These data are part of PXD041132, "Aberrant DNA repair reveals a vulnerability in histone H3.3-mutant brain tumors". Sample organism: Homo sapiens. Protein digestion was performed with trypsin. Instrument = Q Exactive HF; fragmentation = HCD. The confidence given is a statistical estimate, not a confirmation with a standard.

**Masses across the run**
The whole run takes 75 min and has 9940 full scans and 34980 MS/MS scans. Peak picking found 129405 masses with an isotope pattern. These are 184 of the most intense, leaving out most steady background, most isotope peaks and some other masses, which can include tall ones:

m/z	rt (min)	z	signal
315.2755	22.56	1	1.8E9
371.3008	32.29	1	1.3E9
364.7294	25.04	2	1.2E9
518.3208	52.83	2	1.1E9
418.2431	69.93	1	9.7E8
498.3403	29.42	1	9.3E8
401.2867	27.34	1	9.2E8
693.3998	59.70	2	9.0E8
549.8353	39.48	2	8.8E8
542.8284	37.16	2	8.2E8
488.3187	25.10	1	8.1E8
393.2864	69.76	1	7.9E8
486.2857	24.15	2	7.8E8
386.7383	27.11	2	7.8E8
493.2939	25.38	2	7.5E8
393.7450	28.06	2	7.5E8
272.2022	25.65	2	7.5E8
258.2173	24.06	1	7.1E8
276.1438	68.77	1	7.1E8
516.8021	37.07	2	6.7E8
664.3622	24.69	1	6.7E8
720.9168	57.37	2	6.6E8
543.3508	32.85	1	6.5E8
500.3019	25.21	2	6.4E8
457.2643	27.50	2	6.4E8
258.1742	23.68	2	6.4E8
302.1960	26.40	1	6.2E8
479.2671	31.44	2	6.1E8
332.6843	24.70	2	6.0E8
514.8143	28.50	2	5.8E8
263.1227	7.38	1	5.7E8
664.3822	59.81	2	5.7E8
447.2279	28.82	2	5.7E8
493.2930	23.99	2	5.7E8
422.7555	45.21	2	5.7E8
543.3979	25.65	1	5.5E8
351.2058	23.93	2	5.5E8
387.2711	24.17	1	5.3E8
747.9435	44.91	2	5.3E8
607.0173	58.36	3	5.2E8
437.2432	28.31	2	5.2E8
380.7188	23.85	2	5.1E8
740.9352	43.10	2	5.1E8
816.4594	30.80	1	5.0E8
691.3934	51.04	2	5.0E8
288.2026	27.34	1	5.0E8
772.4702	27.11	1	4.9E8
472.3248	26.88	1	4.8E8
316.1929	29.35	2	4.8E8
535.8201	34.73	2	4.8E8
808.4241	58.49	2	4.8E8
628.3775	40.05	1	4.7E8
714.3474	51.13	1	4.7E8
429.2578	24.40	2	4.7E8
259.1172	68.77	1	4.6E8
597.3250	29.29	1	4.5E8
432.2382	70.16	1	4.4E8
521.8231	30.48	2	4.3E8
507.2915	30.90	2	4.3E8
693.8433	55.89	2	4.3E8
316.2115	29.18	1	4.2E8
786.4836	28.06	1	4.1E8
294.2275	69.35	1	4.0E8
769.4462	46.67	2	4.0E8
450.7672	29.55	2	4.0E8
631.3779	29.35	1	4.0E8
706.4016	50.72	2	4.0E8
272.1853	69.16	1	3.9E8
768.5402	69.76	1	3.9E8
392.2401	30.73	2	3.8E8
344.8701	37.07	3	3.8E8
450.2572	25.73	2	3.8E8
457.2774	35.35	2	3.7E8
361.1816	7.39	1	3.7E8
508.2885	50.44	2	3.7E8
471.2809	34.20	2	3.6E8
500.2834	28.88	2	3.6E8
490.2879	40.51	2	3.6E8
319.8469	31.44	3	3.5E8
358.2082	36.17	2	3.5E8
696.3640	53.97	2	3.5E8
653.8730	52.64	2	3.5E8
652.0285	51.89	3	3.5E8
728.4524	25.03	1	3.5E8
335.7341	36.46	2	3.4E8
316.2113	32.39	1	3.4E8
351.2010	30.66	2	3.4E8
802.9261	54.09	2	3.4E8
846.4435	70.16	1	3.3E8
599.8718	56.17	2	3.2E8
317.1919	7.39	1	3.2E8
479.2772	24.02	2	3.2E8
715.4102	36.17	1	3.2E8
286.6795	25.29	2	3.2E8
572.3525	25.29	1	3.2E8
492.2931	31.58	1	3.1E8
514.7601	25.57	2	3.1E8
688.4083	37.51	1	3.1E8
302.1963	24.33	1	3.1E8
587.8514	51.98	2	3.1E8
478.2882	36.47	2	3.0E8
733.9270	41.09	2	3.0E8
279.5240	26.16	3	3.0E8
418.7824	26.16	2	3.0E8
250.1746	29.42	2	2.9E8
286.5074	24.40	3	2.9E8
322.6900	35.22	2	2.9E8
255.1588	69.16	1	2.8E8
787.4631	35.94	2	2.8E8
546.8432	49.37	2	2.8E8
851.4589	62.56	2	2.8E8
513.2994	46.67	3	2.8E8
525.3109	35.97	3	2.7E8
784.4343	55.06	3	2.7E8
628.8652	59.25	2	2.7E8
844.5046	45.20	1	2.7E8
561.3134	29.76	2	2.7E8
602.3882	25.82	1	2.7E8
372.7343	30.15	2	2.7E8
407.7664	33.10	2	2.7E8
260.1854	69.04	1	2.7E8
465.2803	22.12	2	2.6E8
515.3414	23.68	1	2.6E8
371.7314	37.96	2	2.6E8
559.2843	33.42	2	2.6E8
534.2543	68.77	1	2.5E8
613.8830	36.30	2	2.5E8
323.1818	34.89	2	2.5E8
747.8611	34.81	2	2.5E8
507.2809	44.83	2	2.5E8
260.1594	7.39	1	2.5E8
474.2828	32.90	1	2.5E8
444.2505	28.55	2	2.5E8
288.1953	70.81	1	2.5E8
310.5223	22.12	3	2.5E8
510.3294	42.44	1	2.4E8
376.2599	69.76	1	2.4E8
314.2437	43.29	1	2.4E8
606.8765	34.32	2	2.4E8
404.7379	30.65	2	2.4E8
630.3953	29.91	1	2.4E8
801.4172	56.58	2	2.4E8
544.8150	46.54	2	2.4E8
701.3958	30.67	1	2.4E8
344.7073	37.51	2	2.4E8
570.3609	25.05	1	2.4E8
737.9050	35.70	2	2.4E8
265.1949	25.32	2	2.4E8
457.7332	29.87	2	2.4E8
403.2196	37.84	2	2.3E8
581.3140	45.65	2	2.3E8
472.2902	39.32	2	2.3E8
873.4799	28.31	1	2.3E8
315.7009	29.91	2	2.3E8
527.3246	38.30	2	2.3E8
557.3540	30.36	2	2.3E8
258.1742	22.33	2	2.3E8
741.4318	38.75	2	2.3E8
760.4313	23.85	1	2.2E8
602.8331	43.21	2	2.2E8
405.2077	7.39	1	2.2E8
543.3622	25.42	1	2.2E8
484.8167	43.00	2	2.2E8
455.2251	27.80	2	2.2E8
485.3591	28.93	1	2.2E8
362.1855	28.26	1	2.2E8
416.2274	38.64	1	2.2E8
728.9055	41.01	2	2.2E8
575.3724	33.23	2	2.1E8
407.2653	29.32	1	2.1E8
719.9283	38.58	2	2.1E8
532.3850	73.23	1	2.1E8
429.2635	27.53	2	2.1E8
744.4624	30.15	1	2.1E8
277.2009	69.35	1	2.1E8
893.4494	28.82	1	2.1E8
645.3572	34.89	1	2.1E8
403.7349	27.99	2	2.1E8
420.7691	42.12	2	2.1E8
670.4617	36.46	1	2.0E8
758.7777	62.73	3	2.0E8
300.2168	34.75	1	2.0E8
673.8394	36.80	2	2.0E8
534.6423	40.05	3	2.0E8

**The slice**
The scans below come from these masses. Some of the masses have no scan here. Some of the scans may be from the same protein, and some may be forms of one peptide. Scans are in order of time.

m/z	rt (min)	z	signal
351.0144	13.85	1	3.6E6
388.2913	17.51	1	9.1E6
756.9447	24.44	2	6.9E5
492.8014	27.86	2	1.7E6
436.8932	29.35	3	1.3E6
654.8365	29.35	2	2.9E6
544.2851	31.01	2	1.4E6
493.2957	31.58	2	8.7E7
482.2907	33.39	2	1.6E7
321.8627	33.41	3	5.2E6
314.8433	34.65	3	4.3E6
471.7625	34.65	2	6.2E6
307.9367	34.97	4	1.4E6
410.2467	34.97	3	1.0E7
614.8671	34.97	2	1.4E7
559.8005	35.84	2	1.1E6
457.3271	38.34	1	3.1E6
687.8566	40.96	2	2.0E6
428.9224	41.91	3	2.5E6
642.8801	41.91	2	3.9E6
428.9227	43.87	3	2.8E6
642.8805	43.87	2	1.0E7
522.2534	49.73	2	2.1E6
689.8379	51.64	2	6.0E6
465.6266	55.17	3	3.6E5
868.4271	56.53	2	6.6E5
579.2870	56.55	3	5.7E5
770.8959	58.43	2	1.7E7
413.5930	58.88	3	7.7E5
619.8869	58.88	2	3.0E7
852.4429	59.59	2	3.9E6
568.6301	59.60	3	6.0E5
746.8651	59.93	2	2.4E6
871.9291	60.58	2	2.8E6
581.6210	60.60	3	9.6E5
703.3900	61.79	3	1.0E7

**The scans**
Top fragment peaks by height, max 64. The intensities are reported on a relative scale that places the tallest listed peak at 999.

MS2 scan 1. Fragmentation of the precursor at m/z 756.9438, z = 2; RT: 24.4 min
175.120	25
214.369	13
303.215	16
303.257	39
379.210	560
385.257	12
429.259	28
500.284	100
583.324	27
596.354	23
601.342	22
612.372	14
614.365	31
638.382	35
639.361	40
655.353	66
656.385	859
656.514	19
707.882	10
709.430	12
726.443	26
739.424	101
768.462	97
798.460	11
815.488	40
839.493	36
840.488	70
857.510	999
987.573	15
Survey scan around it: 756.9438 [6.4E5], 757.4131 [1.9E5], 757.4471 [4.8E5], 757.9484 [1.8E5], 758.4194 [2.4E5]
Fragment matches: no ion series assigned
Possible identities: not identified

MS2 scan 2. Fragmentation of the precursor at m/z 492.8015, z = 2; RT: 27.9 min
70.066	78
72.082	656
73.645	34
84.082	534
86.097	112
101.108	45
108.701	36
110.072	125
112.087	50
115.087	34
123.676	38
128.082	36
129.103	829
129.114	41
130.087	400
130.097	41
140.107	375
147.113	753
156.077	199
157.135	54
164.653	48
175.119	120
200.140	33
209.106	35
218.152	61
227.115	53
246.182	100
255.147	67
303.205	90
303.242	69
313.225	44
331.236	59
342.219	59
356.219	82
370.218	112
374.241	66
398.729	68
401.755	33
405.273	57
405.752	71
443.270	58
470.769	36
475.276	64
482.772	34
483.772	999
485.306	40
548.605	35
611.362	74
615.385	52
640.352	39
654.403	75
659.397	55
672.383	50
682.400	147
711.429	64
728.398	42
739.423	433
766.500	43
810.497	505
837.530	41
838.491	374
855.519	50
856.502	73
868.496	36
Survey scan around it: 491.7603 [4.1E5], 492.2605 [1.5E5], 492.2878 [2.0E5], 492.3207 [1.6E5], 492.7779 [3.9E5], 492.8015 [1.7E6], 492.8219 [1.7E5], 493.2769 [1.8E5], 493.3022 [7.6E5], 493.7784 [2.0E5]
Fragment matches: 147.113 (y1 +K) | 246.182 (y2 +V) | 303.205 (y3 +G) | 374.241 (y4 +A) | 615.385 (y6 +GK(+56.03)) | 443.270 (y8^2 +NR) | 370.218 (b3 +VNR) | 611.362 (b5 +GK(+56.03)) | 682.400 (b6 +A) | 739.423 (b7 +G) | 838.491 (b8 +V) | 129.103 (y1-H2O) | 130.087 (y1-NH3) | 868.496 (y8-NH3) | 654.403 (a6) | 711.429 (a7) | 810.497 (a8) | 72.082 (Imm-V) | 84.082 (Imm-K-NH3) | 101.108 (Imm-K) | 112.087 (Imm-R-NH3) | 129.114 (Imm-R)
Possible identities:
- VNRGK(+56.03)AGVK - 90%
Protein: Heterogeneous nuclear ribonucleoproteins C1/C2 (HNRNPC, P07910)

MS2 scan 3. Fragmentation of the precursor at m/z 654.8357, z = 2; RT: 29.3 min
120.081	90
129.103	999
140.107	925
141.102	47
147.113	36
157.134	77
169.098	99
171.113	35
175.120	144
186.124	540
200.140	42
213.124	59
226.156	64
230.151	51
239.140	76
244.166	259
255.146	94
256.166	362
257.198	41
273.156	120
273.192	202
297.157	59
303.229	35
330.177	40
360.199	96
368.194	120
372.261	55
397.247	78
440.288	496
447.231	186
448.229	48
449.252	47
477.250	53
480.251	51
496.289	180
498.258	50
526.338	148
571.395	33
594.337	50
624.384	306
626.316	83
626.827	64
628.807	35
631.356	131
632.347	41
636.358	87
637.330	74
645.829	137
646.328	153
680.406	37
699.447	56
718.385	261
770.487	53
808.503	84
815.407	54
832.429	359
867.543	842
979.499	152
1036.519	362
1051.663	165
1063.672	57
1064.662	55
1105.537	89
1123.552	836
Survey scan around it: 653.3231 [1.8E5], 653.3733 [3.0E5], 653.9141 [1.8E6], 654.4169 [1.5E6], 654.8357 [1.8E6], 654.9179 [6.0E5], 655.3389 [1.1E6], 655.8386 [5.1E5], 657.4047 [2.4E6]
Fragment matches: 175.120 (y1 +R) | 360.199 (y3 +GQ) | 447.231 (y4 +S) | 631.356 (y5 +K(+56.03)) | 718.385 (y6 +S) | 832.429 (y7 +N) | 979.499 (y8 +F) | 1036.519 (y9 +G) | 1123.552 (y10 +S) | 186.124 (b2 +GK) | 273.156 (b3 +S) | 330.177 (b4 +G) | 477.250 (b5 +F) | 815.407 (y7-NH3) | 1105.537 (y10-H2O) | 169.098 (b2-NH3) | 255.146 (b3-H2O) | 449.252 (a5) | 645.829 (prec-H2O^2) | 646.328 (prec-NH3^2) | 120.081 (Imm-F)
Possible identities:
- GKSGFNSK(+56.03)SGQR - 90%
Protein: Heterogeneous nuclear ribonucleoproteins C1/C2 (HNRNPC, P07910)

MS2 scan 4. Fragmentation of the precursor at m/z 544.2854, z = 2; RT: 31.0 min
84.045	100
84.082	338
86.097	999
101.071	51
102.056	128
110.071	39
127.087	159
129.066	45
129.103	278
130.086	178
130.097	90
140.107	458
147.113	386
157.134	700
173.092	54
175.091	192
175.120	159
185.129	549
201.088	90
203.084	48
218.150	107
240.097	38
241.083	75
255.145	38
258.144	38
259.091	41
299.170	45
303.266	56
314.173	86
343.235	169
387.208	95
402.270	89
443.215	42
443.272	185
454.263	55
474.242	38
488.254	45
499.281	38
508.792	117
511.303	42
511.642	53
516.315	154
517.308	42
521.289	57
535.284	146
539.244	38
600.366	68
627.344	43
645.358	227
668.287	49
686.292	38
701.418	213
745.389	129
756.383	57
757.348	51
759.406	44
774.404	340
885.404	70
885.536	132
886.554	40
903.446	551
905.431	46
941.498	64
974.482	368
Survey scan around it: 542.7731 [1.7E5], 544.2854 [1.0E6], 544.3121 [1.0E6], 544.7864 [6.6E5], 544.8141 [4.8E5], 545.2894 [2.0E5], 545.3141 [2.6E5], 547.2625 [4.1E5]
Fragment matches: 147.113 (y1 +K) | 218.150 (y2 +A) | 402.270 (y3 +K(+56.03)) | 516.315 (y4 +N) | 645.358 (y5 +E) | 774.404 (y6 +E) | 903.446 (y7 +E) | 974.482 (y8 +A) | 185.129 (b2 +LA) | 314.173 (b3 +E) | 443.215 (b4 +E) | 129.103 (y1-H2O) | 130.086 (y1-NH3) | 627.344 (y5-H2O) | 668.287 (b6-H2O) | 157.134 (a2) | 535.284 (prec-H2O^2) | 173.092 (internal AE-CO) | 201.088 (internal AE) | 241.083 (internal EE-H2O) | 259.091 (internal EE) | 299.170 (internal NK(+56.03)) | 84.045 (Imm-E-H2O) | 84.082 (Imm-K-NH3) | 86.097 (Imm-L/I) | 102.056 (Imm-E)
Possible identities:
- LAEEENK(+56.03)AK - 90%
Protein: Peptidyl-prolyl cis-trans isomerase FKBP4 (FKBP4, Q02790)

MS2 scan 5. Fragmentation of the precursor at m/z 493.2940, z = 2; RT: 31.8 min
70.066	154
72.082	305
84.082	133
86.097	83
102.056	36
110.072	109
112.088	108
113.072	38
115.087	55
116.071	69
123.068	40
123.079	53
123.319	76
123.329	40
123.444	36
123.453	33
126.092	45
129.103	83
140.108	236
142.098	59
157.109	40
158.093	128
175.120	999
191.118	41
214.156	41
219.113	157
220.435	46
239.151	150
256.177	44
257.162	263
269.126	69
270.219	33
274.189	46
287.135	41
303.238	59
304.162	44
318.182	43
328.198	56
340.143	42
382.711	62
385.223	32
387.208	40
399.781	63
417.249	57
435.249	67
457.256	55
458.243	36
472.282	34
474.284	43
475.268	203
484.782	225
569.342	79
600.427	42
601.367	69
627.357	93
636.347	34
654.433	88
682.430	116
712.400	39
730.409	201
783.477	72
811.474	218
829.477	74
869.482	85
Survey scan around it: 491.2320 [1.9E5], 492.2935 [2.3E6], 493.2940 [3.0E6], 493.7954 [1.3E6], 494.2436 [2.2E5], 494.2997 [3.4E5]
Fragment matches: 175.120 (y1 +R) | 304.162 (y2 +E) | 417.249 (y3 +L) | 601.367 (y4 +K(+56.03)) | 730.409 (y5 +E) | 829.477 (y6 +V) | 256.177 (b2 +RV) | 385.223 (b3 +E) | 569.342 (b4 +K(+56.03)) | 682.430 (b5 +L) | 811.474 (b6 +E) | 157.109 (y1-H2O) | 158.093 (y1-NH3) | 287.135 (y2-NH3) | 712.400 (y5-H2O) | 239.151 (b2-NH3) | 654.433 (a5) | 783.477 (a6) | 484.782 (prec-NH3^2) | 72.082 (Imm-V) | 86.097 (Imm-L/I) | 102.056 (Imm-E) | 112.088 (Imm-R-NH3)
Possible identities:
- RVEK(+56.03)LER - 90%
Protein: Putative golgin subfamily A member 8D (GOLGA8DP, Q0D2H9) (or a close relative)

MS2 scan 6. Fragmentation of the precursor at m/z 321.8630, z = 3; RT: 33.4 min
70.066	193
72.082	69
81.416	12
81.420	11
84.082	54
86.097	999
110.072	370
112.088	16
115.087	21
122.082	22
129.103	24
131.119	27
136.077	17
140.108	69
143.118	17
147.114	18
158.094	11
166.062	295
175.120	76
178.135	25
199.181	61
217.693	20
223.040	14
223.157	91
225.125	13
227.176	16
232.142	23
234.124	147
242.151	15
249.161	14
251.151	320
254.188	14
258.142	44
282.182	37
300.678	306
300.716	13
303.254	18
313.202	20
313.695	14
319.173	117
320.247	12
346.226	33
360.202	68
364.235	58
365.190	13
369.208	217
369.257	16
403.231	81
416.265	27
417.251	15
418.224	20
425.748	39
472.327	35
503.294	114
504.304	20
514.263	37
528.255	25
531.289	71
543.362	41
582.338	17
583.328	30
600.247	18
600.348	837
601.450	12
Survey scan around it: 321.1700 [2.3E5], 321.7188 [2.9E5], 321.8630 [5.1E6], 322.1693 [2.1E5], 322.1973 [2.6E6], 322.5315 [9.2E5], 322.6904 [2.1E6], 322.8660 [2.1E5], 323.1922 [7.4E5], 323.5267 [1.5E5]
Fragment matches: 175.120 (y1 +R) | 232.142 (y2 +G) | 319.173 (y3 +S) | 503.294 (y4 +K(+56.03)) | 600.348 (y5 +P) | 300.678 (y5^2) | 369.208 (y6^2 +H) | 425.748 (y7^2 +I) | 227.176 (b2 +LI) | 364.235 (b3 +H) | 158.094 (y1-NH3) | 582.338 (y5-H2O) | 360.202 (y6-H2O^2) | 346.226 (b3-H2O) | 199.181 (a2) | 223.157 (internal IH-CO) | 251.151 (internal IH) | 254.188 (internal PK(+56.03)-CO) | 282.182 (internal PK(+56.03)) | 70.066 (Imm-P) | 86.097 (Imm-L/I) | 110.072 (Imm-H) | 112.088 (Imm-R-NH3)
Possible identities:
- LIHPK(+56.03)SGR - 90%
Protein: Adenylate kinase 2, mitochondrial (AK2, P54819)

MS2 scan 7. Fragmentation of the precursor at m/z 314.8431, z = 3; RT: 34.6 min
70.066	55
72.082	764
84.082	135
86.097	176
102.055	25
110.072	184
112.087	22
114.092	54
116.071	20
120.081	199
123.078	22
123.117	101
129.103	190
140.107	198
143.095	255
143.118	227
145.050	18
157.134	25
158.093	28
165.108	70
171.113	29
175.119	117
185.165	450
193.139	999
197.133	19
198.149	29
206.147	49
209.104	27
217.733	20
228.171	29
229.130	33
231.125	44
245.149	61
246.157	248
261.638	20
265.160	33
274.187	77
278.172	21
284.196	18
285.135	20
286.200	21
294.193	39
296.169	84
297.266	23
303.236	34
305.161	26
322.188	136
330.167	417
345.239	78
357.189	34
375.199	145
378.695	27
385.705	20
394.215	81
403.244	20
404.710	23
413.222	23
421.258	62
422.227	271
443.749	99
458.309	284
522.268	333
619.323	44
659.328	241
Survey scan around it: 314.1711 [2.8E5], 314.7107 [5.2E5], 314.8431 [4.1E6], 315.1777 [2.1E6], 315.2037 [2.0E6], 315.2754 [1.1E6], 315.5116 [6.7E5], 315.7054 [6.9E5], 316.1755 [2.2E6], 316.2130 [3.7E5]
Fragment matches: 175.119 (y1 +R) | 246.157 (y2 +A) | 375.199 (y3 +E) | 522.268 (y4 +F) | 261.638 (y4^2) | 659.328 (y5 +H) | 330.167 (y5^2) | 422.227 (y6^2 +K(+56.03)) | 284.196 (b2 +VK(+56.03)) | 421.258 (b3 +H) | 158.093 (y1-NH3) | 229.130 (y2-NH3) | 357.189 (y3-H2O) | 413.222 (y6-H2O^2) | 403.244 (b3-H2O) | 285.135 (internal HF) | 294.193 (internal K(+56.03)H-CO) | 322.188 (internal K(+56.03)H) | 72.082 (Imm-V) | 102.055 (Imm-E) | 110.072 (Imm-H) | 112.087 (Imm-R-NH3) | 120.081 (Imm-F)
Possible identities:
- VK(+56.03)HFEAR - 85%
Protein: Delta(24)-sterol reductase (DHCR24, Q15392)

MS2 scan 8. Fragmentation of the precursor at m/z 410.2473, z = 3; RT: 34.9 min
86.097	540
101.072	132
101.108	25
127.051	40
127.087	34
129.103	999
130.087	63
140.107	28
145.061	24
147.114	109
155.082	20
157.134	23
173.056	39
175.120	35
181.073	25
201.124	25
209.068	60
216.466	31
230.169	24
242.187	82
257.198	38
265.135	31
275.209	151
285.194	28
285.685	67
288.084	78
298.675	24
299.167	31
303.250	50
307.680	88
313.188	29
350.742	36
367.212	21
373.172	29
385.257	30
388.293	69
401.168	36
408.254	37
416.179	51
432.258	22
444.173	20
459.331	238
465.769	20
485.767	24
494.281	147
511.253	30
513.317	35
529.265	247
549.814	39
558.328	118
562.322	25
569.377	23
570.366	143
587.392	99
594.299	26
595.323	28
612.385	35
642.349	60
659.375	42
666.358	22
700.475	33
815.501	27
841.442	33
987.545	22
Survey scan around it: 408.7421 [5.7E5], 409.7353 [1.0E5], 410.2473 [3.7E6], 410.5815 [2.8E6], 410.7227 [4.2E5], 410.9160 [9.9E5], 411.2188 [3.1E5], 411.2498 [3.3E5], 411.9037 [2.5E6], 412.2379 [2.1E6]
Fragment matches: 147.114 (y1 +K) | 275.209 (y2 +K) | 388.293 (y3 +I) | 459.331 (y4 +A) | 230.169 (y4^2) | 587.392 (y5 +Q) | 700.475 (y6 +L) | 350.742 (y6^2) | 815.501 (y7 +D) | 408.254 (y7^2) | 465.769 (y8^2 +D) | 987.545 (y9 +G) | 494.281 (y9^2) | 558.328 (y10^2 +K) | 242.187 (b2 +LK) | 529.265 (b5 +GDD) | 265.135 (b5^2) | 642.349 (b6 +L) | 841.442 (b8 +QA) | 129.103 (y1-H2O) | 130.087 (y1-NH3) | 257.198 (y2-H2O) | 570.366 (y5-NH3) | 285.685 (y5-NH3^2) | 485.767 (y9-NH3^2) | 549.814 (y10-NH3^2) | 511.253 (b5-H2O) | 145.061 (internal GD-CO) | 173.056 (internal GD) | 288.084 (internal GDD) | 313.188 (internal LQA) | 401.168 (internal GDDL) | 416.179 (internal KGDD) | 86.097 (Imm-L/I) | 101.072 (Imm-Q) | 101.108 (Imm-K)
Possible identities:
- LKGDDLQAIKK - 99%
Protein: Heterogeneous nuclear ribonucleoproteins C1/C2 (HNRNPC, P07910)

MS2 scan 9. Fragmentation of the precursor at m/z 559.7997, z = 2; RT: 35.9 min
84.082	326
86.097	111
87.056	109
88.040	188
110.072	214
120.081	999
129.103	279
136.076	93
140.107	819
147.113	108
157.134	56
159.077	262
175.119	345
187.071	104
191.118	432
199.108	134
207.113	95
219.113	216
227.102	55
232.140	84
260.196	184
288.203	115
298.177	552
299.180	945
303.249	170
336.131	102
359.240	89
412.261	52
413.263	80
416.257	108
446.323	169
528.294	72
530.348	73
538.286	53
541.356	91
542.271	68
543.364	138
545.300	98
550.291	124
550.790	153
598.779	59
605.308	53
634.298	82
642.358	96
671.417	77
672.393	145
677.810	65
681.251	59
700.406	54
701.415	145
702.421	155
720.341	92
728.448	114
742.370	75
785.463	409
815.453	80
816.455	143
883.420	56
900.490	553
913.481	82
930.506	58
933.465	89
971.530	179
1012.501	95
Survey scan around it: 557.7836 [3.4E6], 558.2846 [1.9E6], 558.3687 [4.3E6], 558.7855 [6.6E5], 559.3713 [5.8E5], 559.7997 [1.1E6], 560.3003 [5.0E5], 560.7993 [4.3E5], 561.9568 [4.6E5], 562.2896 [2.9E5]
Fragment matches: 175.119 (y1 +R) | 359.240 (y2 +K(+56.03)) | 543.364 (y3 +K(+56.03)) | 671.417 (y4 +Q) | 728.448 (y5 +G) | 785.463 (y6 +G) | 900.490 (y7 +D) | 971.530 (y8 +A) | 219.113 (b2 +FA) | 191.118 (a2) | 88.040 (Imm-D) | 120.081 (Imm-F)
Possible identities:
- FADGGQK(+56.03)K(+56.03)R - 90%
Protein: RNA-binding motif, single-stranded-interacting protein 1 (RBMS1, P29558) (or a close relative)

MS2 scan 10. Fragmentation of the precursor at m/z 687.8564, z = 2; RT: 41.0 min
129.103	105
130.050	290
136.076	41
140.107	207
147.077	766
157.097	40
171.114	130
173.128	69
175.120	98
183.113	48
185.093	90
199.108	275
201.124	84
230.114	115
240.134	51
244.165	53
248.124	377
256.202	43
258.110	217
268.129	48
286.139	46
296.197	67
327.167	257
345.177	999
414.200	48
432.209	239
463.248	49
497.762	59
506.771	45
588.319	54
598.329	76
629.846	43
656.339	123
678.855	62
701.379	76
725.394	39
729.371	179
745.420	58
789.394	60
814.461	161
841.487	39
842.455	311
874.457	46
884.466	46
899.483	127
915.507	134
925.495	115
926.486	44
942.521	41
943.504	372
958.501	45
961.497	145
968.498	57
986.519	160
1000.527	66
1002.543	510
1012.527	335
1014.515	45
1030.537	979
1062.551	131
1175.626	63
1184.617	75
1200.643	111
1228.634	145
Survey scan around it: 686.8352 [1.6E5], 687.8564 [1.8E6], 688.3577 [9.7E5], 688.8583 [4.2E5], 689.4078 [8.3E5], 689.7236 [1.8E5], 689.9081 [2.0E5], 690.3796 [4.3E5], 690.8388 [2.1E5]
Fragment matches: 147.077 (y1 +Q) | 248.124 (y2 +T) | 345.177 (y3 +P) | 432.209 (y4 +S) | 598.329 (b4) | 729.371 (b5 +M) | 842.455 (b6 +L) | 943.504 (b7 +T) | 1030.537 (b8 +S) | 1228.634 (b10 +PT) | 130.050 (y1-NH3) | 230.114 (y2-H2O) | 327.167 (y3-H2O) | 414.200 (y4-H2O) | 925.495 (b7-H2O) | 463.248 (b7-H2O^2) | 1012.527 (b8-H2O) | 506.771 (b8-H2O^2) | 701.379 (a5) | 814.461 (a6) | 915.507 (a7) | 1002.543 (a8) | 1200.643 (a10) | 678.855 (prec-H2O^2) | 157.097 (internal SP-CO) | 171.114 (internal PT-CO) | 185.093 (internal SP) | 199.108 (internal PT) | 258.110 (internal EQ) | 268.129 (internal TSP-H2O) | 286.139 (internal TSP)
Possible identities:
- K(+56.03)REQMLTSPTQ - 85%
Protein: Acylglycerol kinase, mitochondrial (AGK, Q53H12)

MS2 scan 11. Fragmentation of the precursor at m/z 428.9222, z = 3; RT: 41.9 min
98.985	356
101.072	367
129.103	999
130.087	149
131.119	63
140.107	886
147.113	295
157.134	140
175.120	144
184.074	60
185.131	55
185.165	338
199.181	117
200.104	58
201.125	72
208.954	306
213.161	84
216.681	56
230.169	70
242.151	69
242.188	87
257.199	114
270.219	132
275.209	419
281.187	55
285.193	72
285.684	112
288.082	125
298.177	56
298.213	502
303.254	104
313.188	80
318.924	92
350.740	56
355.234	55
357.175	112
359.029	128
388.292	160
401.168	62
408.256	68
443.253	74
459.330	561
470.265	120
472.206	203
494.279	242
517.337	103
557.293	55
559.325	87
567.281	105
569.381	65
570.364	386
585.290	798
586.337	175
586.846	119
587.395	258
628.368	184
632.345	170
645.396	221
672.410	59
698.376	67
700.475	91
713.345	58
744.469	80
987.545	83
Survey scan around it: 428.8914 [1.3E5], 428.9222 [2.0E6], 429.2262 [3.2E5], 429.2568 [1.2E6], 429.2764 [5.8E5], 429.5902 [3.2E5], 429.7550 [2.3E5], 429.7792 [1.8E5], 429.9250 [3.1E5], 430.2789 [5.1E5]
Relative to scan 8, this peptide measures about 56.02 Da heavier. Shared peaks include scan 8's y4, y4^2, y5, y6, y6^2, y7^2, y9 and y9^2. Moved by the same mass, divided by the ion's charge: scan 8's b2 to 298.213, b5 to 585.290, b6 to 698.376, y10^2 to 586.337.
Fragment matches: 147.113 (y1 +K) | 275.209 (y2 +K) | 388.292 (y3 +I) | 459.330 (y4 +A) | 230.169 (y4^2) | 587.395 (y5 +Q) | 700.475 (y6 +L) | 350.740 (y6^2) | 408.256 (y7^2 +D) | 987.545 (y9 +GD) | 494.279 (y9^2) | 586.337 (y10^2 +K(+56.03)) | 298.213 (b2 +LK(+56.03)) | 355.234 (b3 +G) | 470.265 (b4 +D) | 585.290 (b5 +D) | 698.376 (b6 +L) | 129.103 (y1-H2O) | 130.087 (y1-NH3) | 257.199 (y2-H2O) | 570.364 (y5-NH3) | 285.684 (y5-NH3^2) | 281.187 (b2-NH3) | 567.281 (b5-H2O) | 270.219 (a2) | 557.293 (a5) | 157.134 (internal AI-CO) | 185.131 (internal AI) | 200.104 (internal QA) | 242.151 (internal K(+56.03)G) | 242.188 (internal IK) | 288.082 (internal GDD) | 313.188 (internal LQA) | 357.175 (internal K(+56.03)GD) | 401.168 (internal GDDL) | 472.206 (internal K(+56.03)GDD) | 101.072 (Imm-Q)
Possible identities:
- LK(+56.03)GDDLQAIKK - 85%
Protein: Heterogeneous nuclear ribonucleoproteins C1/C2 (HNRNPC, P07910)

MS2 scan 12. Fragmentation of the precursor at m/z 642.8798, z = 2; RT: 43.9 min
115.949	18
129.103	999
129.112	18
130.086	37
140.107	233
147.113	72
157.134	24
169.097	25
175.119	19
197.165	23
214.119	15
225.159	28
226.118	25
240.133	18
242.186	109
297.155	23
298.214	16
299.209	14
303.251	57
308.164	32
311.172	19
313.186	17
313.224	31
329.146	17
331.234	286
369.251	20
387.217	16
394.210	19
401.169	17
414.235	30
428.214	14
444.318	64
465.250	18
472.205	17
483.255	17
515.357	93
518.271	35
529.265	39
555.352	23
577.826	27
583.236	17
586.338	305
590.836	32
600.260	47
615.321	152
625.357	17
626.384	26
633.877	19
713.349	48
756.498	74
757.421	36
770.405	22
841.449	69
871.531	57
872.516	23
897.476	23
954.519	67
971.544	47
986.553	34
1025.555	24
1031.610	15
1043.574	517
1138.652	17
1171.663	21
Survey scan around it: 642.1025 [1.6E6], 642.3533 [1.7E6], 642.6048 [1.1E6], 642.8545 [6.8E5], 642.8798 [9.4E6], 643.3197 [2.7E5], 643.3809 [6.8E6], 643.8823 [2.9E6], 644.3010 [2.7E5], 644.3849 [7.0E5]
Compared with scan 8, this peptide measures about 56.02 Da heavier. Recurring here: that scan's b2, b5, b8 and y1. Shifted by that mass: that scan's y2 to 331.234, y3 to 444.318, y4 to 515.357, y6 to 756.498, y7 to 871.531.
Fragment matches: 147.113 (y1 +K) | 331.234 (y2 +K(+56.03)) | 444.318 (y3 +I) | 515.357 (y4 +A) | 756.498 (y6 +LQ) | 871.531 (y7 +D) | 986.553 (y8 +D) | 1043.574 (y9 +G) | 1171.663 (y10 +K) | 586.338 (y10^2) | 242.186 (b2 +LK) | 299.209 (b3 +G) | 414.235 (b4 +D) | 529.265 (b5 +D) | 770.405 (b7 +LQ) | 841.449 (b8 +A) | 954.519 (b9 +I) | 1138.652 (b10 +K(+56.03)) | 129.103 (y1-H2O) | 130.086 (y1-NH3) | 313.224 (y2-H2O) | 626.384 (y5-NH3) | 1025.555 (y9-H2O) | 577.826 (y10-NH3^2) | 225.159 (b2-NH3) | 633.877 (prec-H2O^2) | 298.214 (internal IK(+56.03)) | 313.186 (internal LQA) | 369.251 (internal AIK(+56.03)) | 401.169 (internal GDDL) | 428.214 (internal DLQA) | 472.205 (internal DDLQ)
Possible identities:
- LKGDDLQAIK(+56.03)K - 90%
Protein: Heterogeneous nuclear ribonucleoproteins C1/C2 (HNRNPC, P07910)

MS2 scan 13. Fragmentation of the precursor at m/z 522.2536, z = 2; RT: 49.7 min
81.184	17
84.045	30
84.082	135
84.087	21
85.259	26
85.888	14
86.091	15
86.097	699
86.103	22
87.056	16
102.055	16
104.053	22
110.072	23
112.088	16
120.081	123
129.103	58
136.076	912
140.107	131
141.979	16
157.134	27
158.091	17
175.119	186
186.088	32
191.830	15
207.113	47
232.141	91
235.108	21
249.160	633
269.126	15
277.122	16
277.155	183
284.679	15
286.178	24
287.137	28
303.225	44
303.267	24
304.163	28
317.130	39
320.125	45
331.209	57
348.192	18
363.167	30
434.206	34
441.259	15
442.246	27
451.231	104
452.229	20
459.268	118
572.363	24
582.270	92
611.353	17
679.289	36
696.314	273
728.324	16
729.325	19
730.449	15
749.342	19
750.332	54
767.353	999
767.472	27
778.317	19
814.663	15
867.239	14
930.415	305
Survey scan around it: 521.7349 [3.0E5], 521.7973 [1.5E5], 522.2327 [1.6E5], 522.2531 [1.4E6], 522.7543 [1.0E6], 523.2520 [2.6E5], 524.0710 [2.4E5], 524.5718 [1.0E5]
Fragment matches: 175.119 (y1 +R) | 304.163 (y2 +E) | 451.231 (y3 +F) | 582.270 (y4 +M) | 696.314 (y5 +N) | 767.353 (y6 +A) | 930.415 (y7 +Y) | 277.155 (b2 +LY) | 348.192 (b3 +A) | 158.091 (y1-NH3) | 287.137 (y2-NH3) | 434.206 (y3-NH3) | 679.289 (y5-NH3) | 749.342 (y6-H2O) | 750.332 (y6-NH3) | 249.160 (a2) | 186.088 (internal AN) | 207.113 (internal YA-CO) | 235.108 (internal YA) | 317.130 (internal ANM) | 84.045 (Imm-E-H2O) | 86.097 (Imm-L/I) | 87.056 (Imm-N) | 102.055 (Imm-E) | 104.053 (Imm-M) | 112.088 (Imm-R-NH3) | 120.081 (Imm-F) | 136.076 (Imm-Y)
Possible identities:
- LYANMFER - 99%
Protein: Peptidyl-prolyl cis-trans isomerase FKBP4 (FKBP4, Q02790)

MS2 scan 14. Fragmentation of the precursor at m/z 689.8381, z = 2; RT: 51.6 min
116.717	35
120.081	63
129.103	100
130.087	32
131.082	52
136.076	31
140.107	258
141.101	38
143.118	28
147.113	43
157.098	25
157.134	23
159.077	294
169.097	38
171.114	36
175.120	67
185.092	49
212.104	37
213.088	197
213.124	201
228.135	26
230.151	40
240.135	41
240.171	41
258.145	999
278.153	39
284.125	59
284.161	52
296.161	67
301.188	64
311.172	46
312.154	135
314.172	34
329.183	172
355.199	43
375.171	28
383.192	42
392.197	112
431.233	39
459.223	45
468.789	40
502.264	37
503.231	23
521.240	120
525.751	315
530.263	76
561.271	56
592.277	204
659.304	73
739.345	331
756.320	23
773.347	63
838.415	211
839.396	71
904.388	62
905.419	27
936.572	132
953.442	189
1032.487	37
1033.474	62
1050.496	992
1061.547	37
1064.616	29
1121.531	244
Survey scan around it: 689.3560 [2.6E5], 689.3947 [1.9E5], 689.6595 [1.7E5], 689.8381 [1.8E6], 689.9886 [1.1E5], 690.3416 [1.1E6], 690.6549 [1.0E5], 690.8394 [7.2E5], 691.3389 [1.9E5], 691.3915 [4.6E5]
Fragment matches: 147.113 (y1 +K) | 278.153 (y2 +M) | 392.197 (y3 +N) | 521.240 (y4 +E) | 592.277 (y5 +A) | 739.345 (y6 +F) | 838.415 (y7 +V) | 953.442 (y8 +D) | 1050.496 (y9 +P) | 525.751 (y9^2) | 1121.531 (y10 +A) | 561.271 (y10^2) | 159.077 (b2 +TG) | 258.145 (b3 +V) | 329.183 (b4 +A) | 129.103 (y1-H2O) | 130.087 (y1-NH3) | 375.171 (y3-NH3) | 503.231 (y4-H2O) | 1032.487 (y9-H2O) | 1033.474 (y9-NH3) | 240.135 (b3-H2O) | 311.172 (b4-H2O) | 131.082 (a2) | 230.151 (a3) | 301.188 (a4) | 141.101 (internal AP-CO) | 143.118 (internal VA-CO) | 157.098 (internal GV) | 169.097 (internal AP) | 171.114 (internal VA) | 185.092 (internal PD-CO) | 213.088 (internal PD) | 228.135 (internal GVA) | 284.125 (internal APD) | 312.154 (internal PDV) | 383.192 (internal VAPD) | 459.223 (internal PDVF) | 530.263 (internal PDVFA) | 659.304 (internal PDVFAE) | 120.081 (Imm-F)
Possible identities:
- TGVAPDVFAENMK - 99%
Protein: Hydroxymethylglutaryl-CoA synthase, cytoplasmic (HMGCS1, Q01581)

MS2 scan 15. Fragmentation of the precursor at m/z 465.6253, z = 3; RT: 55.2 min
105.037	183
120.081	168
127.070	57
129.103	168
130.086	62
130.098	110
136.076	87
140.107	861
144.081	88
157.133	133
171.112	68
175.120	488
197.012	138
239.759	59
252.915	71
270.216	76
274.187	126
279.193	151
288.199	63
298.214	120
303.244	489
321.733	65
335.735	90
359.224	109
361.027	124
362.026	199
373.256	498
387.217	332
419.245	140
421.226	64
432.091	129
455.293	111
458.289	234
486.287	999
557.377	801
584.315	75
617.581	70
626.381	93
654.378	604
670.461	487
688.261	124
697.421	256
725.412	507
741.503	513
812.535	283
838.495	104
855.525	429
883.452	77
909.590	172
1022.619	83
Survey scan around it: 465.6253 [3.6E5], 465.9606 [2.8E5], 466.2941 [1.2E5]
Fragment matches: 175.120 (y1 +R) | 274.187 (y2 +V) | 373.256 (y3 +V) | 557.377 (y4 +K(+56.03)) | 279.193 (y4^2) | 670.461 (y5 +L) | 335.735 (y5^2) | 741.503 (y6 +A) | 812.535 (y7 +A) | 909.590 (y8 +P) | 455.293 (y8^2) | 387.217 (b3 +RMV) | 486.287 (b4 +V) | 654.378 (b6 +PA) | 725.412 (b7 +A) | 838.495 (b8 +L) | 1022.619 (b9 +K(+56.03)) | 359.224 (a3) | 458.289 (a4) | 626.381 (a6) | 697.421 (a7) | 270.216 (internal LK(+56.03)-CO) | 298.214 (internal LK(+56.03))
Possible identities:
- RMVVPAALK(+56.03)VVR - 90%
Protein: Large ribosomal subunit protein uL13 (RPL13A, P40429) (or a close relative)

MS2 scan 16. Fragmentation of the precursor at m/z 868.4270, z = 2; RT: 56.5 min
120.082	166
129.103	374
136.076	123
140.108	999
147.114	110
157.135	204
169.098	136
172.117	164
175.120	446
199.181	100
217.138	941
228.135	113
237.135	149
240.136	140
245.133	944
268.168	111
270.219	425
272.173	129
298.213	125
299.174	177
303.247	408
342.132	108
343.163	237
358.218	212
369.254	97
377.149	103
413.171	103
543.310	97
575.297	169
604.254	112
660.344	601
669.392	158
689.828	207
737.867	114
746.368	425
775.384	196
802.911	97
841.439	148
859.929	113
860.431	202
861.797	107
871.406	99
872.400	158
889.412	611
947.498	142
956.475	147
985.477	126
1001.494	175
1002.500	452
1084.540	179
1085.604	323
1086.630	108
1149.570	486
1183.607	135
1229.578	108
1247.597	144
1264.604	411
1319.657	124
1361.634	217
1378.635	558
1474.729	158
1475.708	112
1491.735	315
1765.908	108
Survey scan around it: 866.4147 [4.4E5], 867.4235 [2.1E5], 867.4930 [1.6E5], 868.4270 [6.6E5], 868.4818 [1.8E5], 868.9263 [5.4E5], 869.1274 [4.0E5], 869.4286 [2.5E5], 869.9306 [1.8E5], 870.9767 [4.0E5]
Fragment matches: 147.114 (y1 +K) | 660.344 (y5) | 775.384 (y6 +D) | 889.412 (y7 +N) | 1002.500 (y8 +L) | 1149.570 (y9 +F) | 575.297 (y9^2) | 1264.604 (y10 +D) | 1378.635 (y11 +N) | 689.828 (y11^2) | 1491.735 (y12 +L) | 746.368 (y12^2) | 802.911 (y13^2 +L) | 245.133 (b2 +ML) | 358.218 (b3 +L) | 1474.729 (b12) | 737.867 (b12^2) | 129.103 (y1-H2O) | 871.406 (y7-H2O) | 872.400 (y7-NH3) | 985.477 (y8-NH3) | 1247.597 (y10-NH3) | 1361.634 (y11-NH3) | 217.138 (a2) | 859.929 (prec-NH3^2) | 228.135 (internal LN) | 343.163 (internal LND) | 377.149 (internal NDF) | 120.082 (Imm-F) | 860.431 (prec-NH3^2+i)
Possible identities:
- MLLNDFLNDQNRDK - 99%
Protein: Hydroxymethylglutaryl-CoA synthase, cytoplasmic (HMGCS1, Q01581)

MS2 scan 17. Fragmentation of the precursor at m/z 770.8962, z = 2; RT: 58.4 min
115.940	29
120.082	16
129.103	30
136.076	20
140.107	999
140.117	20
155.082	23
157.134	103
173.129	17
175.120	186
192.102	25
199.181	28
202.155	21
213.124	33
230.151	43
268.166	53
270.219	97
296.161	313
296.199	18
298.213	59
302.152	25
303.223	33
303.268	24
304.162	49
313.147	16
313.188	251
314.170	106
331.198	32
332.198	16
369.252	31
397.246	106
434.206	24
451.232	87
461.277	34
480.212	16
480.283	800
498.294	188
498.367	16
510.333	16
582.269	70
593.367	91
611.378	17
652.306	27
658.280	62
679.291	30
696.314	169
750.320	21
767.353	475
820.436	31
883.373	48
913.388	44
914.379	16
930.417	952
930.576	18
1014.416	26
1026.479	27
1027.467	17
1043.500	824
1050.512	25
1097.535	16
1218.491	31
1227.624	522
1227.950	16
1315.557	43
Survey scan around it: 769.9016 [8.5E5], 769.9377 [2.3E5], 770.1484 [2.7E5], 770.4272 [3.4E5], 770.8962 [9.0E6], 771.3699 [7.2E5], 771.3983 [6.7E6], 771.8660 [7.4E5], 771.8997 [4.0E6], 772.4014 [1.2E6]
Against scan 13, the neutral mass is about 497.29 Da heavier. Recurring here: scan 13's y1, y2, y3, y4, y5, y6 and y7.
Fragment matches: 175.120 (y1 +R) | 304.162 (y2 +E) | 451.232 (y3 +F) | 582.269 (y4 +M) | 696.314 (y5 +N) | 767.353 (y6 +A) | 930.417 (y7 +Y) | 1043.500 (y8 +L) | 1227.624 (y9 +K(+56.03)) | 314.170 (b2 +EK(+56.03)) | 498.294 (b3 +K(+56.03)) | 611.378 (b4 +L) | 434.206 (y3-NH3) | 679.291 (y5-NH3) | 750.320 (y6-NH3) | 913.388 (y7-NH3) | 1026.479 (y8-NH3) | 296.161 (b2-H2O) | 480.283 (b3-H2O) | 593.367 (b4-H2O) | 270.219 (internal K(+56.03)L-CO) | 298.213 (internal K(+56.03)L) | 369.252 (internal K(+56.03)K(+56.03)) | 461.277 (internal K(+56.03)LY) | 120.082 (Imm-F) | 136.076 (Imm-Y)
Possible identities:
- EK(+56.03)K(+56.03)LYANMFER - 90%
Protein: Peptidyl-prolyl cis-trans isomerase FKBP4 (FKBP4, Q02790)

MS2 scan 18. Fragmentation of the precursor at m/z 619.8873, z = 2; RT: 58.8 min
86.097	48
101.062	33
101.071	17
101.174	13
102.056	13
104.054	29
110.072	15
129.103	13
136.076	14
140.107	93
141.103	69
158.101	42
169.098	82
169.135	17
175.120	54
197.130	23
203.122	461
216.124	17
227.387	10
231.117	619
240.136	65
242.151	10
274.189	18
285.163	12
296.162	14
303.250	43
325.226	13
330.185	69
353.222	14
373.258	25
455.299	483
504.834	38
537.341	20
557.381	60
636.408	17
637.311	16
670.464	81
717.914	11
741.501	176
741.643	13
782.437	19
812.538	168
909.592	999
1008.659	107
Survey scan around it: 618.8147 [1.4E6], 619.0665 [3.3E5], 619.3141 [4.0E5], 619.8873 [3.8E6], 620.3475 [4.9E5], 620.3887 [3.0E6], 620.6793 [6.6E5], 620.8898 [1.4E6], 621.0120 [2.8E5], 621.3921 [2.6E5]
Relative to scan 15, the neutral mass is about 156.09 Da lighter. The peaks in common include that scan's y2, y3, y4, y5, y6, y7, y8 and y8^2. Shifted by that mass: that scan's b3 to 231.117 (b2 here), b4 to 330.185 (b3 here).
Fragment matches: 175.120 (y1 +R) | 274.189 (y2 +V) | 373.258 (y3 +V) | 557.381 (y4 +K(+56.03)) | 670.464 (y5 +L) | 741.501 (y6 +A) | 812.538 (y7 +A) | 909.592 (y8 +P) | 455.299 (y8^2) | 1008.659 (y9 +V) | 504.834 (y9^2) | 231.117 (b2 +MV) | 330.185 (b3 +V) | 203.122 (a2) | 141.103 (internal PA-CO) | 169.098 (internal PA) | 169.135 (internal VP-CO) | 197.130 (internal VP) | 240.136 (internal PAA) | 353.222 (internal PAAL) | 537.341 (internal PAALK(+56.03)) | 636.408 (internal PAALK(+56.03)V) | 86.097 (Imm-L/I) | 104.054 (Imm-M)
Possible identities:
- MVVPAALK(+56.03)VVR - 90%
Protein: Large ribosomal subunit protein uL13 (RPL13A, P40429) (or a close relative)

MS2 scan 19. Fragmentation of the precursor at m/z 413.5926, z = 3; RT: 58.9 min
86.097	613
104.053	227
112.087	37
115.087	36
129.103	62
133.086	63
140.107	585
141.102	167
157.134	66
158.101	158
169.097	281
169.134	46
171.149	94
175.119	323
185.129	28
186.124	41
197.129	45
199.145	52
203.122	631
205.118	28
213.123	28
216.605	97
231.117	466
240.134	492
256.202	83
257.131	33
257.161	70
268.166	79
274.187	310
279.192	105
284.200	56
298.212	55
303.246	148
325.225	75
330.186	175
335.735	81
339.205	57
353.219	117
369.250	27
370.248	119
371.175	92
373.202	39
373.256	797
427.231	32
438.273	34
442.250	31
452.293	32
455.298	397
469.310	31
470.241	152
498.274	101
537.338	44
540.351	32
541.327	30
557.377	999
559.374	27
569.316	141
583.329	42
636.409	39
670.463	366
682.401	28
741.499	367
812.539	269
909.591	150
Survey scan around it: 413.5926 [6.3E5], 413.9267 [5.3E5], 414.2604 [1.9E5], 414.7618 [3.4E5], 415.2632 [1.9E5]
The same neutral mass as scan 18, in a different charge state and at about the same time. Recurring here: that scan's y2, y3, y4, y5, y6, y7, y8 and y8^2.
Fragment matches: 175.119 (y1 +R) | 274.187 (y2 +V) | 373.256 (y3 +V) | 557.377 (y4 +K(+56.03)) | 279.192 (y4^2) | 670.463 (y5 +L) | 335.735 (y5^2) | 741.499 (y6 +A) | 812.539 (y7 +A) | 909.591 (y8 +P) | 455.298 (y8^2) | 231.117 (b2 +MV) | 330.186 (b3 +V) | 498.274 (b5 +PA) | 569.316 (b6 +A) | 682.401 (b7 +L) | 257.161 (y2-NH3) | 540.351 (y4-NH3) | 203.122 (a2) | 141.102 (internal PA-CO) | 157.134 (internal AL-CO) | 169.097 (internal PA) | 169.134 (internal VP-CO) | 171.149 (internal VV-CO) | 185.129 (internal AL) | 197.129 (internal VP) | 199.145 (internal VV) | 240.134 (internal PAA) | 256.202 (internal K(+56.03)V-CO) | 268.166 (internal VPA) | 284.200 (internal K(+56.03)V) | 298.212 (internal LK(+56.03)) | 339.205 (internal VPAA) | 353.219 (internal PAAL) | 369.250 (internal ALK(+56.03)) | 537.338 (internal PAALK(+56.03)) | 636.409 (internal PAALK(+56.03)V) | 86.097 (Imm-L/I) | 104.053 (Imm-M) | 112.087 (Imm-R-NH3)
Possible identities:
- MVVPAALK(+56.03)VVR - 90%
Protein: Large ribosomal subunit protein uL13 (RPL13A, P40429) (or a close relative)

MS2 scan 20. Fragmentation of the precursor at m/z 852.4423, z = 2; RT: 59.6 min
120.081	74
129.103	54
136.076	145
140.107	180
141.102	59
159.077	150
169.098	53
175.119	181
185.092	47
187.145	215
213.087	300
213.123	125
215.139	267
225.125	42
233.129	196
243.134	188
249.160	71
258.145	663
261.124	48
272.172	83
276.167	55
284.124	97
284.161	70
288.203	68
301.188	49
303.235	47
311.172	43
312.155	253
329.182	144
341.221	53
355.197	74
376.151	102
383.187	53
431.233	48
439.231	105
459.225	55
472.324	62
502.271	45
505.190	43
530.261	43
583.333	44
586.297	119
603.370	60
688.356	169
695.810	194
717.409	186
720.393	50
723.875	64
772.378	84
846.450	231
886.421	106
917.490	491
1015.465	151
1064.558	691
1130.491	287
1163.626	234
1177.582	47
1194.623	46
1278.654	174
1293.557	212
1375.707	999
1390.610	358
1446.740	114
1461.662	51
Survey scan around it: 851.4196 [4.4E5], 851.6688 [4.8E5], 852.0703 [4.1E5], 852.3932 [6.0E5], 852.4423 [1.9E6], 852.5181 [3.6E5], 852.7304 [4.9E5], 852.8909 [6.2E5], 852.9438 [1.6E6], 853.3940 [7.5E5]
Compared with scan 14, the neutral mass is about 325.21 Da heavier. The peaks in common include that scan's b2, b3 and b4. Moved by the same mass: that scan's y1 to 472.324 (y3 here), y2 to 603.370 (y4 here), y3 to 717.409 (y5 here), y4 to 846.450 (y6 here), y5 to 917.490 (y7 here).
Fragment matches: 175.119 (y1 +R) | 288.203 (y2 +L) | 472.324 (y3 +K(+56.03)) | 603.370 (y4 +M) | 717.409 (y5 +N) | 846.450 (y6 +E) | 917.490 (y7 +A) | 1064.558 (y8 +F) | 1163.626 (y9 +V) | 1278.654 (y10 +D) | 1375.707 (y11 +P) | 688.356 (y11^2) | 1446.740 (y12 +A) | 723.875 (y12^2) | 159.077 (b2 +TG) | 258.145 (b3 +V) | 329.182 (b4 +A) | 311.172 (b4-H2O) | 301.188 (a4) | 141.102 (internal AP-CO) | 169.098 (internal AP) | 185.092 (internal PD-CO) | 213.087 (internal PD) | 284.124 (internal APD) | 312.155 (internal PDV) | 459.225 (internal PDVF) | 530.261 (internal PDVFA) | 120.081 (Imm-F)
Possible identities:
- TGVAPDVFAENMK(+56.03)LR - 90%
Protein: Hydroxymethylglutaryl-CoA synthase, cytoplasmic (HMGCS1, Q01581)

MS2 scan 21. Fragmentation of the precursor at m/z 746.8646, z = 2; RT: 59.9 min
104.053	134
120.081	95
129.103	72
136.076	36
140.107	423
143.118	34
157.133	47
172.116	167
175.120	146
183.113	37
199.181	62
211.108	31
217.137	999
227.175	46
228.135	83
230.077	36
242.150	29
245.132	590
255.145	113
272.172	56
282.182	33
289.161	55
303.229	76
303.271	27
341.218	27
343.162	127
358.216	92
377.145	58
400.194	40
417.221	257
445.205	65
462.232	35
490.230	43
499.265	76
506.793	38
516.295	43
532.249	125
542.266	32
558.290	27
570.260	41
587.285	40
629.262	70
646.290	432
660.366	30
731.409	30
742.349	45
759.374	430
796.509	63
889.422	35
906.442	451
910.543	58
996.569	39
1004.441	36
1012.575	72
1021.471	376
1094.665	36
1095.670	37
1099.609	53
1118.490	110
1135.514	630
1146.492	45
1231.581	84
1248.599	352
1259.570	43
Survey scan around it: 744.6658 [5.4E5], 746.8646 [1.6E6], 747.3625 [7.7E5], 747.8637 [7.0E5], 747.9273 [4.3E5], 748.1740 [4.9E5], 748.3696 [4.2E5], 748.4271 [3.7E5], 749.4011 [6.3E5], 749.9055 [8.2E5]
Compared with scan 16, this peptide measures about 243.12 Da lighter. Shared peaks include that scan's b2 and b3. Moved by the same mass: that scan's y5 to 417.221 (y3 here), y6 to 532.249 (y4 here), y7 to 646.290 (y5 here), y8 to 759.374 (y6 here), y9 to 906.442 (y7 here).
Fragment matches: 175.120 (y1 +R) | 289.161 (y2 +N) | 417.221 (y3 +Q) | 532.249 (y4 +D) | 646.290 (y5 +N) | 759.374 (y6 +L) | 906.442 (y7 +F) | 1021.471 (y8 +D) | 1135.514 (y9 +N) | 1248.599 (y10 +L) | 245.132 (b2 +ML) | 358.216 (b3 +L) | 587.285 (b5 +ND) | 400.194 (y3-NH3) | 629.262 (y5-NH3) | 742.349 (y6-NH3) | 889.422 (y7-NH3) | 1004.441 (y8-NH3) | 1118.490 (y9-NH3) | 1231.581 (y10-NH3) | 570.260 (b5-NH3) | 217.137 (a2) | 199.181 (internal LL-CO) | 227.175 (internal LL) | 228.135 (internal LN) | 230.077 (internal ND) | 341.218 (internal LLN) | 343.162 (internal LND) | 377.145 (internal NDF) | 490.230 (internal LNDF) | 104.053 (Imm-M) | 120.081 (Imm-F)
Possible identities:
- MLLNDFLNDQNR - 99%
Protein: Hydroxymethylglutaryl-CoA synthase, cytoplasmic (HMGCS1, Q01581)

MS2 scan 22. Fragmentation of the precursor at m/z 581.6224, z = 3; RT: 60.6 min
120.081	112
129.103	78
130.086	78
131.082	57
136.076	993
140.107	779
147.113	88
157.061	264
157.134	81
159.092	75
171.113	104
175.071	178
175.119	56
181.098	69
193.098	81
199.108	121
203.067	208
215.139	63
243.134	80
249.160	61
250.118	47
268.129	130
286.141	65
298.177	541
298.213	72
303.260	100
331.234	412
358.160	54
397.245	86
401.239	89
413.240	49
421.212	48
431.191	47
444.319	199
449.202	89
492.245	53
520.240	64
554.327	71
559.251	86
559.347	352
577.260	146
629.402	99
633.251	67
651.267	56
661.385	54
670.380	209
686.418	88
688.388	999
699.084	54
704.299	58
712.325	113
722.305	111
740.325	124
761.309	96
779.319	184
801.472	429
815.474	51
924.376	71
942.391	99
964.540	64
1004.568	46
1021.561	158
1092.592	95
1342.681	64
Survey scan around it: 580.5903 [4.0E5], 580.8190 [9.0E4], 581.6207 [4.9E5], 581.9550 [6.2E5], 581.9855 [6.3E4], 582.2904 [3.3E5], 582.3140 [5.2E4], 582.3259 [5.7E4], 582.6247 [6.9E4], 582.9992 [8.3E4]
Fragment matches: 147.113 (y1 +K) | 331.234 (y2 +K(+56.03)) | 444.319 (y3 +L) | 559.347 (y4 +D) | 688.388 (y5 +E) | 801.472 (y6 +I) | 401.239 (y6^2) | 964.540 (y7 +Y) | 1021.561 (y8 +G) | 1092.592 (y9 +A) | 1342.681 (y11 +SY) | 203.067 (b2 +SD) | 651.267 (b6) | 722.305 (b7 +A) | 779.319 (b8 +G) | 942.391 (b9 +Y) | 129.103 (y1-H2O) | 130.086 (y1-NH3) | 670.380 (y5-H2O) | 633.251 (b6-H2O) | 704.299 (b7-H2O) | 761.309 (b8-H2O) | 924.376 (b9-H2O) | 175.071 (a2) | 171.113 (internal PT-CO) | 181.098 (internal PT-H2O) | 199.108 (internal PT) | 215.139 (internal IE-CO) | 243.134 (internal IE) | 268.129 (internal PTS-H2O) | 286.141 (internal PTS) | 298.213 (internal LK(+56.03)) | 358.160 (internal IED) | 413.240 (internal DLK(+56.03)) | 449.202 (internal PTSY) | 520.240 (internal PTSYA) | 577.260 (internal PTSYAG) | 136.076 (Imm-Y)
Possible identities:
- SDPTSYAGYIEDLK(+56.03)K - 90%
Protein: Sodium/potassium-transporting ATPase subunit beta-3 (ATP1B3, P54709)

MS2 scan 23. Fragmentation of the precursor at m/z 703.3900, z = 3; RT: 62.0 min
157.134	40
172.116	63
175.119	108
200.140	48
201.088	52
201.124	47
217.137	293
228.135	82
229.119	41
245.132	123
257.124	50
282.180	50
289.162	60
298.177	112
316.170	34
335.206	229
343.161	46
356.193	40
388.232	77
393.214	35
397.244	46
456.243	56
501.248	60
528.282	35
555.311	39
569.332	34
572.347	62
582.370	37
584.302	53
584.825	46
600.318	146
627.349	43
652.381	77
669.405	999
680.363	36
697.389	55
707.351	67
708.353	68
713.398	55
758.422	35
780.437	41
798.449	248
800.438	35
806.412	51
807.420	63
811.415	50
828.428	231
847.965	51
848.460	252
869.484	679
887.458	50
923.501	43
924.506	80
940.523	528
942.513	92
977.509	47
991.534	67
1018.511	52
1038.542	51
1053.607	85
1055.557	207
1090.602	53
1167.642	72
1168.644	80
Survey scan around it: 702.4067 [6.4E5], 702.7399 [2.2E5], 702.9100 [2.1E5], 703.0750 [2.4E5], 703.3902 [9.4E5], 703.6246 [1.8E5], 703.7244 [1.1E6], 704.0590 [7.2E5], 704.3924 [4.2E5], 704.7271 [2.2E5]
Fragment matches: 175.119 (y1 +R) | 289.162 (y2 +N) | 388.232 (y3 +V) | 572.347 (y4 +K(+56.03)) | 669.405 (y5 +P) | 335.206 (y5^2) | 798.449 (y6 +E) | 869.484 (y7 +A) | 940.523 (y8 +A) | 1053.607 (y9 +L) | 1167.642 (y10 +N) | 245.132 (b2 +MI) | 316.170 (b3 +A) | 501.248 (b5 +GQ) | 600.318 (b6 +V) | 713.398 (b7 +L) | 828.428 (b8 +D) | 1055.557 (b10 +IN) | 1168.644 (b11 +L) | 652.381 (y5-NH3) | 780.437 (y6-H2O) | 923.501 (b9-H2O) | 217.137 (a2) | 800.438 (a8) | 697.389 (prec-H2O^3) | 200.140 (internal QV-CO) | 201.088 (internal AE) | 201.124 (internal LD-CO) | 228.135 (internal QV) | 229.119 (internal LD) | 257.124 (internal AGQ) | 282.180 (internal PK(+56.03)) | 343.161 (internal DIN) | 356.193 (internal AGQV) | 456.243 (internal QVLD)
Possible identities:
- MIAGQVLDINLAAEPK(+56.03)VNR - 90%
Protein: Heterogeneous nuclear ribonucleoproteins C1/C2 (HNRNPC, P07910)

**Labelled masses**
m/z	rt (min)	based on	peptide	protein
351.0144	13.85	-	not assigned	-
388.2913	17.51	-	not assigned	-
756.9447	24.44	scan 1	not assigned	-
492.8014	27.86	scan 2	VNRGK(+56.03)AGVK	HNRNPC
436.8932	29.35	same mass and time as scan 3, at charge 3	GKSGFNSK(+56.03)SGQR	HNRNPC
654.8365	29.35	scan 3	GKSGFNSK(+56.03)SGQR	HNRNPC
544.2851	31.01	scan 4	LAEEENK(+56.03)AK	FKBP4
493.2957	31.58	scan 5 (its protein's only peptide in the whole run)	RVEK(+56.03)LER	GOLGA8DP (or a close relative) (rests on one peptide)
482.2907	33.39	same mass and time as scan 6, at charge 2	LIHPK(+56.03)SGR	AK2
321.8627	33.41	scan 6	LIHPK(+56.03)SGR	AK2
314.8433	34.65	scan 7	VK(+56.03)HFEAR	DHCR24
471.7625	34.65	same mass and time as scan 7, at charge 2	VK(+56.03)HFEAR	DHCR24
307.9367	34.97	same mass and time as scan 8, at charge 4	LKGDDLQAIKK	HNRNPC
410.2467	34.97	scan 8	LKGDDLQAIKK	HNRNPC
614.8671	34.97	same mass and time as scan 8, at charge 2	LKGDDLQAIKK	HNRNPC
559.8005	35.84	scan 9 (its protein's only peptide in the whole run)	FADGGQK(+56.03)K(+56.03)R	RBMS1 (or a close relative) (rests on one peptide)
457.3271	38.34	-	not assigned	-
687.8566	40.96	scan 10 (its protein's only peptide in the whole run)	K(+56.03)REQMLTSPTQ	AGK (rests on one peptide)
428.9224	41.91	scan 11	LK(+56.03)GDDLQAIKK	HNRNPC
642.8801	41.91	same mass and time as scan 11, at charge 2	LK(+56.03)GDDLQAIKK	HNRNPC
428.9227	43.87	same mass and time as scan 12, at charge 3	LKGDDLQAIK(+56.03)K	HNRNPC
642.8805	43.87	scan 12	LKGDDLQAIK(+56.03)K	HNRNPC
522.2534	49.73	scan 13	LYANMFER	FKBP4
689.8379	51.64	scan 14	TGVAPDVFAENMK	HMGCS1
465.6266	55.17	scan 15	RMVVPAALK(+56.03)VVR	RPL13A (or a close relative)
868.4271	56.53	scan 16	MLLNDFLNDQNRDK	HMGCS1
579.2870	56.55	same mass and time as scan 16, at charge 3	MLLNDFLNDQNRDK	HMGCS1
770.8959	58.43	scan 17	EK(+56.03)K(+56.03)LYANMFER	FKBP4
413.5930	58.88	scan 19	MVVPAALK(+56.03)VVR	RPL13A (or a close relative)
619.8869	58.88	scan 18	MVVPAALK(+56.03)VVR	RPL13A (or a close relative)
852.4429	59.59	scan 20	TGVAPDVFAENMK(+56.03)LR	HMGCS1
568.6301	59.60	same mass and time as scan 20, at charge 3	TGVAPDVFAENMK(+56.03)LR	HMGCS1
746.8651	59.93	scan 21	MLLNDFLNDQNR	HMGCS1
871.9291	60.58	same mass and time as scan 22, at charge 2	SDPTSYAGYIEDLK(+56.03)K	ATP1B3
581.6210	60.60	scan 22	SDPTSYAGYIEDLK(+56.03)K	ATP1B3
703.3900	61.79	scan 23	MIAGQVLDINLAAEPK(+56.03)VNR	HNRNPC

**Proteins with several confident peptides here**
- Scans 2, 3, 8, 11, 12 and 23: 4 peptides of Heterogeneous nuclear ribonucleoproteins C1/C2 (HNRNPC, P07910). These scans cover residues 74-98, 169-180 and 188-198 of its 306 residues.
- Scans 4, 13 and 17: 3 peptides of Peptidyl-prolyl cis-trans isomerase FKBP4 (FKBP4, Q02790). These scans cover residues 407-426 of its 459 residues.
- Scans 14, 16, 20 and 21: 4 peptides of Hydroxymethylglutaryl-CoA synthase, cytoplasmic (HMGCS1, Q01581). These scans cover residues 278-291 and 416-430 of its 520 residues.
- Scans 15, 18 and 19: 2 peptides of Large ribosomal subunit protein uL13 (RPL13A, P40429). These scans cover residues 117-128 of its 203 residues. Each could also come from a close relative.